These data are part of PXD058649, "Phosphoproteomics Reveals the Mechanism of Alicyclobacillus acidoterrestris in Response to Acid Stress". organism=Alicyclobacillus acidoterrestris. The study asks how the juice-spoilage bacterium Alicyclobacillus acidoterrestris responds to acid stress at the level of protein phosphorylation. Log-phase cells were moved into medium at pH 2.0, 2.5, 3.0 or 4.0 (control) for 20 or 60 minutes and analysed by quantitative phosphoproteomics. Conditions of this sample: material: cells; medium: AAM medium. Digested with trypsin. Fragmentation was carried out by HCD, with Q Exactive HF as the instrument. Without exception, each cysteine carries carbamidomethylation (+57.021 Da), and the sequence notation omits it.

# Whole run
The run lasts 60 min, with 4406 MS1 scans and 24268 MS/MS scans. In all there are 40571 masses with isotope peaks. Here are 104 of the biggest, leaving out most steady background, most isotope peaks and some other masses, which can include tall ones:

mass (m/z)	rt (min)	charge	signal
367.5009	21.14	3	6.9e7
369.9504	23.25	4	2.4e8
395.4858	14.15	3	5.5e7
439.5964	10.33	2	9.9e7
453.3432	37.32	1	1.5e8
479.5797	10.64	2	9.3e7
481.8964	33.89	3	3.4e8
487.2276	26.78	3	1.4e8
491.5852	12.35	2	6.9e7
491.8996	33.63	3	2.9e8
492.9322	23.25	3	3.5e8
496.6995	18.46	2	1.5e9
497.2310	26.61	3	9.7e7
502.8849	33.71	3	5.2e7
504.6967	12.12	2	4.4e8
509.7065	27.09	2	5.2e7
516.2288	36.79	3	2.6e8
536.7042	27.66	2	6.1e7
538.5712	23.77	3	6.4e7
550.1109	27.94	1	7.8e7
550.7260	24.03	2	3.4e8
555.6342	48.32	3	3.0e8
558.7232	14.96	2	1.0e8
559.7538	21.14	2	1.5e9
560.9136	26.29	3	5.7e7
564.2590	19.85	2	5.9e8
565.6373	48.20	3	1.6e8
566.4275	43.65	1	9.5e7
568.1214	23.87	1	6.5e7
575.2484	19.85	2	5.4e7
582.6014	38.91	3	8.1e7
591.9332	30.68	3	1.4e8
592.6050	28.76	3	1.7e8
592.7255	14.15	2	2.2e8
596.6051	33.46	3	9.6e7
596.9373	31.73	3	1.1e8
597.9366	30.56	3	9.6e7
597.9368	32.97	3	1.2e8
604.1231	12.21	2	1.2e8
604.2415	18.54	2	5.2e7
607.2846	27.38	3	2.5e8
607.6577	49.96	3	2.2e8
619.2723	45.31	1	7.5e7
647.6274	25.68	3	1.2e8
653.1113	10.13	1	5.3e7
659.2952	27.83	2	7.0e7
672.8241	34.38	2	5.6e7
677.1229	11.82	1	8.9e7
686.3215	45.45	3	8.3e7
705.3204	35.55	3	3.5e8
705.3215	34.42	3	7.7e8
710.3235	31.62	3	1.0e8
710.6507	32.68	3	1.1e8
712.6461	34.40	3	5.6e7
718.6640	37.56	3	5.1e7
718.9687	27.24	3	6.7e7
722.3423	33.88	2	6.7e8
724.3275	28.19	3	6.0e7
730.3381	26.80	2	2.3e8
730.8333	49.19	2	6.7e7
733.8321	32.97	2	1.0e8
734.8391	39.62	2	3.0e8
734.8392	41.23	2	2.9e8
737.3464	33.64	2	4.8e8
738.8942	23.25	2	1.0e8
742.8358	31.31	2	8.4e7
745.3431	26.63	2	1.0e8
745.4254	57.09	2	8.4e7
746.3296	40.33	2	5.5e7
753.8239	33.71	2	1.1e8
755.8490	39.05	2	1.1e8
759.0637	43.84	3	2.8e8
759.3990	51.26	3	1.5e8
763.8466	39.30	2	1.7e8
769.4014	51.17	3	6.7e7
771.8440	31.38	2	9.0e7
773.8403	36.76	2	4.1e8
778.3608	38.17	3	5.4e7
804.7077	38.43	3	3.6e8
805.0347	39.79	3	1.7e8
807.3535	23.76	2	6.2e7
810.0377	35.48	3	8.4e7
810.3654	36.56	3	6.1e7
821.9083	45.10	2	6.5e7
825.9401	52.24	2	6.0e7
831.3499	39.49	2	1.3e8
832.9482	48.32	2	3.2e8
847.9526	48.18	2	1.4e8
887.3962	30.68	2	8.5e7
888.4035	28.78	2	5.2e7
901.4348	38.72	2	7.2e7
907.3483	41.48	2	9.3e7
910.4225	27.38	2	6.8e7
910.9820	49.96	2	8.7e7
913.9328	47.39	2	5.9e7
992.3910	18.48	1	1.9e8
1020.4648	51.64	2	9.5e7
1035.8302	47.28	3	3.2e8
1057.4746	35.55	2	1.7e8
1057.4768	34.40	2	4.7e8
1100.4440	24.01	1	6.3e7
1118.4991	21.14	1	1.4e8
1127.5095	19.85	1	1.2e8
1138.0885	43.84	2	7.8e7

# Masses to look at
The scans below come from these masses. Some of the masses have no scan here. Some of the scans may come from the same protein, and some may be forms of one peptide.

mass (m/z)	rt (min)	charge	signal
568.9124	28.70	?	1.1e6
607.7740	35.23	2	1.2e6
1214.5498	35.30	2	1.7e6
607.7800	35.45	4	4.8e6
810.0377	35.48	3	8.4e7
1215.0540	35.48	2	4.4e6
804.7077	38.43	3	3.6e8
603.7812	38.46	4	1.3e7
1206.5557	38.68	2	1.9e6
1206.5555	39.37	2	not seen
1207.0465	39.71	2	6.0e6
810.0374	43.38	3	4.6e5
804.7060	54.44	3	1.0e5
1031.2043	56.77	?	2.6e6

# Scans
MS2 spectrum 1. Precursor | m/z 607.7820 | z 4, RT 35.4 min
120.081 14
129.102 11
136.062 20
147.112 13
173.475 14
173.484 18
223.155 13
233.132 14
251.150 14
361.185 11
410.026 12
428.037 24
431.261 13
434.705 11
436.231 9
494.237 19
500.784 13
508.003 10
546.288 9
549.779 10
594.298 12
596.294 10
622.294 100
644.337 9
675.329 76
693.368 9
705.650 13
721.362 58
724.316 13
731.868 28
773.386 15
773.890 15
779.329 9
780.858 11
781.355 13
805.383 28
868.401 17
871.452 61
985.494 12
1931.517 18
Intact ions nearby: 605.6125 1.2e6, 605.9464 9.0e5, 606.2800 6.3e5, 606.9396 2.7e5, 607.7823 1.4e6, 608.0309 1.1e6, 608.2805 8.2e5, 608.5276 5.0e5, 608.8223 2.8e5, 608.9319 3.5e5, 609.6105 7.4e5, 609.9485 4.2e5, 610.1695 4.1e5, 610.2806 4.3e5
What each peak is: 147.112 -> y1 +K, 431.261 -> y4 +NGI, 546.288 -> y5 +D, 675.329 -> y6 +E, 871.452 -> y8 +PV, 436.231 -> y8²⁺, 985.494 -> y9 +N, 724.316 -> y13²⁺, 780.858 -> y14²⁺ +I, 251.150 -> b2 +HL, 494.237 -> b5 +GAD, 622.294 -> b7 +AG, 721.362 -> b8 +V, 361.185 -> b8²⁺, 868.401 -> b9 +M[Oxidation], 434.705 -> b9²⁺, 779.329 -> b15²⁺, 129.102 -> y1-H2O, 596.294 -> y11-H3PO4²⁺, 731.868 -> y14-H3PO4²⁺, 805.383 -> y15-H3PO4²⁺, 223.155 -> a2, 594.298 -> a7, 693.368 -> a8, 781.355 -> y14²⁺ iso1
Best candidate: HLGADAGVM[Oxidation]ISAS[Phospho]HNPVEDNGIK (fair); alternatively HLGADAGVM[Oxidation]IS[Phospho]ASHNPVEDNGIK (speculative)
Protein: Phosphoglucosamine mutase (glmM, T0BYT8)

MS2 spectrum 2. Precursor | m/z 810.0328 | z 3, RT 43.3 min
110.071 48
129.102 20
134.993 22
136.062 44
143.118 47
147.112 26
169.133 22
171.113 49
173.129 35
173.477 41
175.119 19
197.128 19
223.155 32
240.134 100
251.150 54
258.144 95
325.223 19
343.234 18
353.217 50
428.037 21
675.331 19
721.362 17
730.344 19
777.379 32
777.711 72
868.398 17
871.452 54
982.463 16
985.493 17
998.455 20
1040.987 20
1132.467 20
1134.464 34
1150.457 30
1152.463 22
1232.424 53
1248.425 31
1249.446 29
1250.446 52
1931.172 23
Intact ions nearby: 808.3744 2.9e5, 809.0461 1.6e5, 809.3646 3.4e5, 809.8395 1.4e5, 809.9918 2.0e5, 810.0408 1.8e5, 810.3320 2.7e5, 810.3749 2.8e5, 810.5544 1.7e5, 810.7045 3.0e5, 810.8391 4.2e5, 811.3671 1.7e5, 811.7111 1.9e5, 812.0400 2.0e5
What each peak is: 147.112 -> y1 +K, 675.331 -> y6, 871.452 -> y8 +PV, 985.493 -> y9 +N, 251.150 -> b2 +HL, 721.362 -> b8, 868.398 -> b9 +M[Oxidation], 129.102 -> y1-H2O, 730.344 -> b15-H3PO4²⁺, 223.155 -> a2, 777.379 -> prec-H3PO4³⁺, 110.071 -> imm(H), 777.711 -> prec-H3PO4³⁺ iso1
Best candidate: HLGADAGVM[Oxidation]ISAS[Phospho]HNPVEDNGIK (tentative); alternatively HLGADAGVM[Oxidation]IS[Phospho]ASHNPVEDNGIK (tentative)
Protein: Phosphoglucosamine mutase (glmM, T0BYT8)

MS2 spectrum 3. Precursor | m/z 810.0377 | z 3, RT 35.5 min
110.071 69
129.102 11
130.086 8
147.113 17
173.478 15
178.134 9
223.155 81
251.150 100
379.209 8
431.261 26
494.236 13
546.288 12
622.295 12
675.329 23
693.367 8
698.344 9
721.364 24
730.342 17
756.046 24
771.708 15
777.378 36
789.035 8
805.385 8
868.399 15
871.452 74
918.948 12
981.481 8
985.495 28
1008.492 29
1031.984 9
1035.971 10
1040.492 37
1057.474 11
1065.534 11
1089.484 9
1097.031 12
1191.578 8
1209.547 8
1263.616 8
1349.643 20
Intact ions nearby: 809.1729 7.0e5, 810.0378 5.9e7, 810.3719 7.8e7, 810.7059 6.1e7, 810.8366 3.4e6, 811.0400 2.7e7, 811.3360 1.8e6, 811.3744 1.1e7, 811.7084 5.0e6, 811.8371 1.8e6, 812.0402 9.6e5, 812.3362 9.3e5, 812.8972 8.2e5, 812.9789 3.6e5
What each peak is: 147.113 -> y1 +K, 431.261 -> y4 +NGI, 546.288 -> y5 +D, 675.329 -> y6 +E, 871.452 -> y8 +PV, 985.495 -> y9 +N, 1089.484 -> y21²⁺, 251.150 -> b2 +HL, 379.209 -> b4 +GA, 494.236 -> b5 +D, 622.295 -> b7 +AG, 721.364 -> b8 +V, 868.399 -> b9 +M[Oxidation], 981.481 -> b10 +I, 129.102 -> y1-H2O, 130.086 -> y1-NH3, 1191.578 -> y11-H3PO4, 1349.643 -> y13-H3PO4, 805.385 -> y15-H3PO4²⁺, 918.948 -> y18-H3PO4²⁺, 1040.492 -> y21-H3PO4²⁺, 1097.031 -> y22-H3PO4²⁺, 730.342 -> b15-H3PO4²⁺, 1035.971 -> b21-H3PO4²⁺, 223.155 -> a2, 693.367 -> a8, 777.378 -> prec-H3PO4³⁺, 110.071 -> imm(H)
Best candidate: HLGADAGVM[Oxidation]ISAS[Phospho]HNPVEDNGIK (fair); alternatively HLGADAGVM[Oxidation]IS[Phospho]ASHNPVEDNGIK (speculative)
Protein: Phosphoglucosamine mutase (glmM, T0BYT8)

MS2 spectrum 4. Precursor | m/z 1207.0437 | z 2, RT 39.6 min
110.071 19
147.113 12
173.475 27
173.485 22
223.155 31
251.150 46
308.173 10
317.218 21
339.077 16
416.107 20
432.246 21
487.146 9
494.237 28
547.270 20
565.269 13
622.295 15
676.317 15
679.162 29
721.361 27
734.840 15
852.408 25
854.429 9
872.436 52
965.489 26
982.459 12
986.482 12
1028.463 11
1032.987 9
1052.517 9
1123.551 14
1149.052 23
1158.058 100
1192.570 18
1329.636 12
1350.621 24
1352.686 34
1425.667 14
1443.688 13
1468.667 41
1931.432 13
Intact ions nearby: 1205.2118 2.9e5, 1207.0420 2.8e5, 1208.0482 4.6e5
What each peak is: 147.113 -> y1 +K, 317.218 -> y3 +GI, 432.246 -> y4 +N[Deamidated], 547.270 -> y5 +D, 676.317 -> y6 +E, 872.436 -> y8 +PV, 986.482 -> y9 +N, 251.150 -> b2 +HL, 308.173 -> b3 +G, 494.237 -> b5 +AD, 565.269 -> b6 +A, 622.295 -> b7 +G, 721.361 -> b8 +V, 852.408 -> b9 +M, 965.489 -> b10 +I, 1052.517 -> b11 +S, 1123.551 -> b12 +A, 854.429 -> y8-H2O, 1350.621 -> y13-H3PO4, 1032.987 -> y21-H3PO4²⁺, 1192.570 -> b13-H3PO4, 1329.636 -> b14-H3PO4, 1443.688 -> b15-H3PO4, 1028.463 -> b21-H3PO4²⁺, 223.155 -> a2, 1158.058 -> prec-H3PO4²⁺, 110.071 -> imm(H)
Best candidate: HLGADAGVMISAS[Phospho]HNPVEDN[Deamidated]GIK (good)
Protein: Phosphoglucosamine mutase (glmM, T0BYT8)

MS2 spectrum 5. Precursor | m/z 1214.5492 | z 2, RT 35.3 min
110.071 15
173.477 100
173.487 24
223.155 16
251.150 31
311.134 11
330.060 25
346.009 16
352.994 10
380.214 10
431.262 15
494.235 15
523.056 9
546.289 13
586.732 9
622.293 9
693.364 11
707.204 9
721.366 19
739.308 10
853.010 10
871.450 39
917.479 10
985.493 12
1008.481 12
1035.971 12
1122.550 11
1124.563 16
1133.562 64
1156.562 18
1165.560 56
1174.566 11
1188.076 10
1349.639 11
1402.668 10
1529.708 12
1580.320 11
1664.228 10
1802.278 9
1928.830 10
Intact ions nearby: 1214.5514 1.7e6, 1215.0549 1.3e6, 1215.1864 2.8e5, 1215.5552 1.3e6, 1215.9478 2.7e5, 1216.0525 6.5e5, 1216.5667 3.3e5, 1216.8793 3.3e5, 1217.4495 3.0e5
Against scan 4, this peptide measures about 15.01 Da heavier. Recurring here: that scan's b2, b5, b7 and b8.
What each peak is: 431.262 -> y4, 546.289 -> y5 +D, 871.450 -> y8 +PVE, 985.493 -> y9 +N, 1122.550 -> y10 +H, 251.150 -> b2 +HL, 494.235 -> b5 +GAD, 622.293 -> b7 +AG, 721.366 -> b8 +V, 1349.639 -> y13-H3PO4, 917.479 -> b10-CH4SO, 1035.971 -> b21-H3PO4²⁺, 223.155 -> a2, 693.364 -> a8, 1165.560 -> prec-H3PO4²⁺, 110.071 -> imm(H)
Best candidate: HLGADAGVM[Oxidation]IS[Phospho]ASHNPVEDNGIK (tentative); alternatively HLGADAGVM[Oxidation]ISAS[Phospho]HNPVEDNGIK (tentative)
Protein: Phosphoglucosamine mutase (glmM, T0BYT8)

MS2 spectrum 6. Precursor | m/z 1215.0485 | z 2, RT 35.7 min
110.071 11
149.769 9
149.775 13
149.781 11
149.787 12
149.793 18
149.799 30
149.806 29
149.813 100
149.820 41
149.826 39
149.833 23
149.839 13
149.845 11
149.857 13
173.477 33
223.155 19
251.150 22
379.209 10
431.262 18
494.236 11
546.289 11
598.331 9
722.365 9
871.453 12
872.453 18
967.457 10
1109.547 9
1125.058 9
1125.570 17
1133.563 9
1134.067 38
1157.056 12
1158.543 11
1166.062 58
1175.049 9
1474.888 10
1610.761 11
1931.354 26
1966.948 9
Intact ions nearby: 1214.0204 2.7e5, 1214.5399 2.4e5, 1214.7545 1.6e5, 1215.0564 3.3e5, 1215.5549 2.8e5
What each peak is: 431.262 -> y4, 546.289 -> y5 +D, 871.453 -> y8 +PVE, 251.150 -> b2 +HL, 379.209 -> b4 +GA, 494.236 -> b5 +D, 223.155 -> a2, 110.071 -> imm(H), 872.453 -> y8 iso1
Best candidate: HLGADAGVM[Oxidation]ISAS[Phospho]HNPVEDNGIK with an M+1 precursor (tentative); alternatively HLGADAGVM[Oxidation]IS[Phospho]ASHNPVEDNGIK with an M+1 precursor (speculative); alternatively HLGADAGVM[Oxidation]IS[Phospho]ASHN[Deamidated]PVEDNGIK (speculative)
Protein: Phosphoglucosamine mutase (glmM, T0BYT8)

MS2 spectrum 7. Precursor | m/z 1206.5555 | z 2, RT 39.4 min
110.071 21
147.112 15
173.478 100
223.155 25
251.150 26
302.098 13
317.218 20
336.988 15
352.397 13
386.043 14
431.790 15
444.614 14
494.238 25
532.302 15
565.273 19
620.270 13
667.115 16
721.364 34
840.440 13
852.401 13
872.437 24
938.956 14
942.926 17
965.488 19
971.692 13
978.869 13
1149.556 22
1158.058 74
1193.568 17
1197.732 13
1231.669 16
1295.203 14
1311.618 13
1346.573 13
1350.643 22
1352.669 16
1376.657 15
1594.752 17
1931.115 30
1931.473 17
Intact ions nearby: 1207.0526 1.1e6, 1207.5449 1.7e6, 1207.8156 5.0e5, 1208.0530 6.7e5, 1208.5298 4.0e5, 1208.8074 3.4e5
What each peak is: 147.112 -> y1 +K, 317.218 -> y3 +GI, 251.150 -> b2 +HL, 494.238 -> b5 +GAD, 565.273 -> b6 +A, 721.364 -> b8 +GV, 852.401 -> b9 +M, 965.488 -> b10 +I, 223.155 -> a2, 110.071 -> imm(H)
Best candidate: HLGADAGVMISAS[Phospho]HNPVEDNGIK (tentative); alternatively HLGADAGVMIS[Phospho]ASHNPVEDNGIK (tentative)
Protein: Phosphoglucosamine mutase (glmM, T0BYT8)

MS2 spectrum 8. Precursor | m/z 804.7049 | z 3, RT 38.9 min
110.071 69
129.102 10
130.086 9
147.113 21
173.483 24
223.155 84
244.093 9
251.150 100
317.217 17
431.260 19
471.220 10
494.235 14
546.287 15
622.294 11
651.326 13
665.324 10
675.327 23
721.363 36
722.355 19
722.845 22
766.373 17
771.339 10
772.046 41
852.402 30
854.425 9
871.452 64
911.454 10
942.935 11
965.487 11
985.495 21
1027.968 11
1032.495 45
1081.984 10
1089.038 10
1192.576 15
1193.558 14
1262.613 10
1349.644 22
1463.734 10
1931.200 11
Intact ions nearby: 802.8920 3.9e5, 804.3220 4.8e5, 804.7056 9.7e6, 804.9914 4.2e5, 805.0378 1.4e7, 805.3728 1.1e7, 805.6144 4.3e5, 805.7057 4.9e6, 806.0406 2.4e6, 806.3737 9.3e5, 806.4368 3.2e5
Against scan 4, this peptide measures about 0.98 Da lighter. Shared peaks include that scan's b2, b5, b7, b8, b9, b10, y1 and y3. Shifted by that mass: that scan's y4 to 431.260, y5 to 546.287, y6 to 675.327, y8 to 871.452, y9 to 985.495.
What each peak is: 147.113 -> y1 +K, 317.217 -> y3 +GI, 431.260 -> y4 +N, 546.287 -> y5 +D, 675.327 -> y6 +E, 871.452 -> y8 +PV, 985.495 -> y9 +N, 251.150 -> b2 +HL, 494.235 -> b5 +GAD, 622.294 -> b7 +AG, 721.363 -> b8 +V, 852.402 -> b9 +M, 965.487 -> b10 +I, 771.339 -> b15²⁺, 129.102 -> y1-H2O, 130.086 -> y1-NH3, 854.425 -> y8-NH3, 1262.613 -> y12-H3PO4, 1349.644 -> y13-H3PO4, 1032.495 -> y21-H3PO4²⁺, 1089.038 -> y22-H3PO4²⁺, 1192.576 -> b13-H3PO4, 665.324 -> b14-H3PO4²⁺, 1027.968 -> b21-H3PO4²⁺, 223.155 -> a2, 772.046 -> prec-H3PO4³⁺, 244.093 -> GAD internal, 110.071 -> imm(H)
Best candidate: HLGADAGVMISAS[Phospho]HNPVEDNGIK (fair); alternatively HLGADAGVMIS[Phospho]ASHNPVEDNGIK (speculative)
Protein: Phosphoglucosamine mutase (glmM, T0BYT8)

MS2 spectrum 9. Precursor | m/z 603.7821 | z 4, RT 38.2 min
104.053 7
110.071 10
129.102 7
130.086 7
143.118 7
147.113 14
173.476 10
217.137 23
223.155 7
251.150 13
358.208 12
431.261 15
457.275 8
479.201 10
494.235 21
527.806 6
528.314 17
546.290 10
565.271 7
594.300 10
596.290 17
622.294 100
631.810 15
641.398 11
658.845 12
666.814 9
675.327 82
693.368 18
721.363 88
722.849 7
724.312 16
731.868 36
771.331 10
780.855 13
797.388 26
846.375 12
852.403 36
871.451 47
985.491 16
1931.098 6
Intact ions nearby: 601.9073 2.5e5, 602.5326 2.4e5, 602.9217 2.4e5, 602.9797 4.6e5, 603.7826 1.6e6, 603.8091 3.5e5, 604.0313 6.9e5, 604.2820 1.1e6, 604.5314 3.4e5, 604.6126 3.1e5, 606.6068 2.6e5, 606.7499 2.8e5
Against scan 4, the neutral mass is about 0.97 Da lighter. The peaks in common include scan 4's b2, b5, b6, b7, b8, b9 and y1. Moved by the same mass: scan 4's y5 to 546.290, y6 to 675.327, y8 to 871.451, y9 to 985.491.
What each peak is: 147.113 -> y1 +K, 431.261 -> y4 +NGI, 546.290 -> y5 +D, 675.327 -> y6 +E, 871.451 -> y8 +PV, 985.491 -> y9 +N, 724.312 -> y13²⁺, 780.855 -> y14²⁺ +I, 846.375 -> y15²⁺ +M, 251.150 -> b2 +HL, 494.235 -> b5 +GAD, 565.271 -> b6 +A, 622.294 -> b7 +G, 721.363 -> b8 +V, 852.403 -> b9 +M, 771.331 -> b15²⁺, 129.102 -> y1-H2O, 130.086 -> y1-NH3, 596.290 -> y11-H3PO4²⁺, 631.810 -> y12-H3PO4²⁺, 731.868 -> y14-H3PO4²⁺, 797.388 -> y15-H3PO4²⁺, 223.155 -> a2, 594.300 -> a7, 693.368 -> a8, 104.053 -> imm(M), 110.071 -> imm(H)
Best candidate: HLGADAGVMISAS[Phospho]HNPVEDNGIK (firm)
Protein: Phosphoglucosamine mutase (glmM, T0BYT8)

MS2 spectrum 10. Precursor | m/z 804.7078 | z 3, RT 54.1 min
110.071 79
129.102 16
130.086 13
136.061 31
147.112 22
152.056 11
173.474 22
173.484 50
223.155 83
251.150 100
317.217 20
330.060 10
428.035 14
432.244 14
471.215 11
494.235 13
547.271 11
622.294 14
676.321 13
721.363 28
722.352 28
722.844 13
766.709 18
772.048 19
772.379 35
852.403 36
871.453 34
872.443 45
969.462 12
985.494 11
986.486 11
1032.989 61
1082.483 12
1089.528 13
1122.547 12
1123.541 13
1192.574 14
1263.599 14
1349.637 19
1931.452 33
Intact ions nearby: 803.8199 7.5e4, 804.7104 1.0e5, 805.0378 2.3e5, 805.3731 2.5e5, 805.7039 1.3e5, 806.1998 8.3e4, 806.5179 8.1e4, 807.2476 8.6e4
The same neutral mass as scan 9, at another charge, but 16 min later. A modification may sit on another residue here, which would move the fragments between the two sites. The peaks in common include scan 9's b2, b5, b7, b8, b9, y1, y8 and y9.
What each peak is: 147.112 -> y1 +K, 317.217 -> y3 +GI, 871.453 -> y8, 985.494 -> y9 +N, 1122.547 -> y10 +H, 251.150 -> b2 +HL, 494.235 -> b5 +GAD, 622.294 -> b7 +AG, 721.363 -> b8 +V, 852.403 -> b9 +M, 129.102 -> y1-H2O, 130.086 -> y1-NH3, 1263.599 -> y12-NH3, 1349.637 -> y13-H3PO4, 1192.574 -> b13-H3PO4, 223.155 -> a2, 772.048 -> prec-H3PO4³⁺, 110.071 -> imm(H), 772.379 -> prec-H3PO4³⁺ iso1, 1123.541 -> y10 iso1
Best candidate: HLGADAGVMIS[Phospho]ASHNPVEDNGIK (tentative); alternatively HLGADAGVMISAS[Phospho]HNPVEDNGIK (tentative)
Protein: Phosphoglucosamine mutase (glmM, T0BYT8)

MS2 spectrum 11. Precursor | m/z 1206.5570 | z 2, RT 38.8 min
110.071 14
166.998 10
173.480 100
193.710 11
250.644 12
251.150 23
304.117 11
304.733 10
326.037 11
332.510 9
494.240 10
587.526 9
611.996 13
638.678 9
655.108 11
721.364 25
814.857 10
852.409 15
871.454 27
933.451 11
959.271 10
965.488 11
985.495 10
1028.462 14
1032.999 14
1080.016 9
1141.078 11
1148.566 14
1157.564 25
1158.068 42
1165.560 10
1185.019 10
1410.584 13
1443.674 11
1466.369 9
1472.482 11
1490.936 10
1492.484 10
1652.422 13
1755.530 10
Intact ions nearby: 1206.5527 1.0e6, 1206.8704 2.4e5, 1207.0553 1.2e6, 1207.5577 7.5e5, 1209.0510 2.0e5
What each peak is: 871.454 -> y8, 985.495 -> y9 +N, 251.150 -> b2 +HL, 494.240 -> b5 +GAD, 721.364 -> b8 +AGV, 852.409 -> b9 +M, 965.488 -> b10 +I, 1443.674 -> b15-H3PO4, 1157.564 -> prec-H3PO4²⁺, 110.071 -> imm(H), 1158.068 -> prec-H3PO4²⁺ iso1
Best candidate: HLGADAGVMIS[Phospho]ASHNPVEDNGIK (tentative); alternatively HLGADAGVMISAS[Phospho]HNPVEDNGIK (tentative)
Protein: Phosphoglucosamine mutase (glmM, T0BYT8)

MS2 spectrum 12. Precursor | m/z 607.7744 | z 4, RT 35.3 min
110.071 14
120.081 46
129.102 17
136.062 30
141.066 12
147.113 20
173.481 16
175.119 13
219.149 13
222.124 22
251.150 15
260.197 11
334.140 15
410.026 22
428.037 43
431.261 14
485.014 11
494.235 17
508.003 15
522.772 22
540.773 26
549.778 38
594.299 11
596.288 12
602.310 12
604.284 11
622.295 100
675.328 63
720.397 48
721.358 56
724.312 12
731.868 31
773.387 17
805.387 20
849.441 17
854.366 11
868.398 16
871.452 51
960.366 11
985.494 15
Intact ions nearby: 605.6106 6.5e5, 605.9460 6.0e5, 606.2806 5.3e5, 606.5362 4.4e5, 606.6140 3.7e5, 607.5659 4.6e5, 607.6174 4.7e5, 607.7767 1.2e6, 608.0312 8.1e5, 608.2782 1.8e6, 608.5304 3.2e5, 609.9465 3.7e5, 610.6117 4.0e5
Relative to scan 9, this peptide measures about 15.97 Da heavier. Shared peaks include scan 9's b7, b8, y1, y4, y6, y8, y9 and y13²⁺. Moved by the same mass, divided by the ion's charge: that scan's y15²⁺ to 854.366.
What each peak is: 147.113 -> y1 +K, 260.197 -> y2 +I, 431.261 -> y4 +NG, 675.328 -> y6 +ED, 871.452 -> y8 +PV, 985.494 -> y9 +N, 724.312 -> y13²⁺, 854.366 -> y15²⁺ +M[Oxidation]I, 251.150 -> b2 +HL, 494.235 -> b5 +GAD, 622.295 -> b7 +AG, 721.358 -> b8 +V, 868.398 -> b9 +M[Oxidation], 129.102 -> y1-H2O, 596.288 -> y11-H3PO4²⁺, 731.868 -> y14-H3PO4²⁺, 805.387 -> y15-H3PO4²⁺, 604.284 -> b7-H2O, 594.299 -> a7, 110.071 -> imm(H)
Best candidate: HLGADAGVM[Oxidation]ISAS[Phospho]HNPVEDNGIK (fair); alternatively HLGADAGVM[Oxidation]IS[Phospho]ASHNPVEDNGIK (speculative)
Protein: Phosphoglucosamine mutase (glmM, T0BYT8)

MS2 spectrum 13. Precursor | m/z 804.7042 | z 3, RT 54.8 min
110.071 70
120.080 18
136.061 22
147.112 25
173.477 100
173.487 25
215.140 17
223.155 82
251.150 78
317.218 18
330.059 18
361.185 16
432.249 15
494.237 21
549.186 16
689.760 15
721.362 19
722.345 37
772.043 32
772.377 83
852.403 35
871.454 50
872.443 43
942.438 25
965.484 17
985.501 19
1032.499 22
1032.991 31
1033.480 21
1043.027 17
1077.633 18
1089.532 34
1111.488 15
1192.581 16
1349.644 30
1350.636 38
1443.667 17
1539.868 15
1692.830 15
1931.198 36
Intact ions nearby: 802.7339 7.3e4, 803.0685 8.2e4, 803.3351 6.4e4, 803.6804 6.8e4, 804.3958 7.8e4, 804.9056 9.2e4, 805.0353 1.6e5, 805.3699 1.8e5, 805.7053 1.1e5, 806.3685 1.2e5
Same neutral mass as scan 9, in a different charge state, but 17 min later. Shared peaks include scan 9's b2, b5, b8, b9, y1, y8 and y9.
What each peak is: 147.112 -> y1 +K, 317.218 -> y3 +GI, 871.454 -> y8, 985.501 -> y9 +N, 251.150 -> b2 +HL, 494.237 -> b5 +GAD, 721.362 -> b8 +AGV, 361.185 -> b8²⁺, 852.403 -> b9 +M, 965.484 -> b10 +I, 1349.644 -> y13-H3PO4, 1692.830 -> y16-H3PO4, 1032.499 -> y21-H3PO4²⁺, 1192.581 -> b13-H3PO4, 1443.667 -> b15-H3PO4, 722.345 -> b15-H3PO4²⁺, 942.438 -> b19-H3PO4²⁺, 223.155 -> a2, 772.043 -> prec-H3PO4³⁺, 110.071 -> imm(H), 772.377 -> prec-H3PO4³⁺ iso1, 1032.991 -> y21-H3PO4²⁺ iso1, 1350.636 -> y13-H3PO4 iso1
Best candidate: HLGADAGVMISAS[Phospho]HNPVEDNGIK (tentative); alternatively HLGADAGVMIS[Phospho]ASHNPVEDNGIK (tentative)
Protein: Phosphoglucosamine mutase (glmM, T0BYT8)

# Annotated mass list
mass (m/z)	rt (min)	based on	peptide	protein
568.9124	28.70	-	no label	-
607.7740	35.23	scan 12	HLGADAGVM[Oxidation]ISAS[Phospho]HNPVEDNGIK (site uncertain)	glmM
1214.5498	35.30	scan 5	HLGADAGVM[Oxidation]IS[Phospho]ASHNPVEDNGIK (site uncertain)	glmM
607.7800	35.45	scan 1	HLGADAGVM[Oxidation]ISAS[Phospho]HNPVEDNGIK (site uncertain)	glmM
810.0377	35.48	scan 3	HLGADAGVM[Oxidation]ISAS[Phospho]HNPVEDNGIK (site uncertain)	glmM
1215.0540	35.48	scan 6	HLGADAGVM[Oxidation]ISAS[Phospho]HNPVEDNGIK with an M+1 precursor (modification uncertain)	glmM
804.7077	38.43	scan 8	HLGADAGVMISAS[Phospho]HNPVEDNGIK (site uncertain)	glmM
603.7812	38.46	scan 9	HLGADAGVMISAS[Phospho]HNPVEDNGIK	glmM
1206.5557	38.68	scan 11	HLGADAGVMIS[Phospho]ASHNPVEDNGIK (site uncertain)	glmM
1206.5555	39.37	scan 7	HLGADAGVMISAS[Phospho]HNPVEDNGIK (site uncertain)	glmM
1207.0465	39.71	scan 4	HLGADAGVMISAS[Phospho]HNPVEDN[Deamidated]GIK	glmM
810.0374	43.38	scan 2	HLGADAGVM[Oxidation]ISAS[Phospho]HNPVEDNGIK (site uncertain)	glmM
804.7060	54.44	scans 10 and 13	HLGADAGVMISAS[Phospho]HNPVEDNGIK (site uncertain)	glmM
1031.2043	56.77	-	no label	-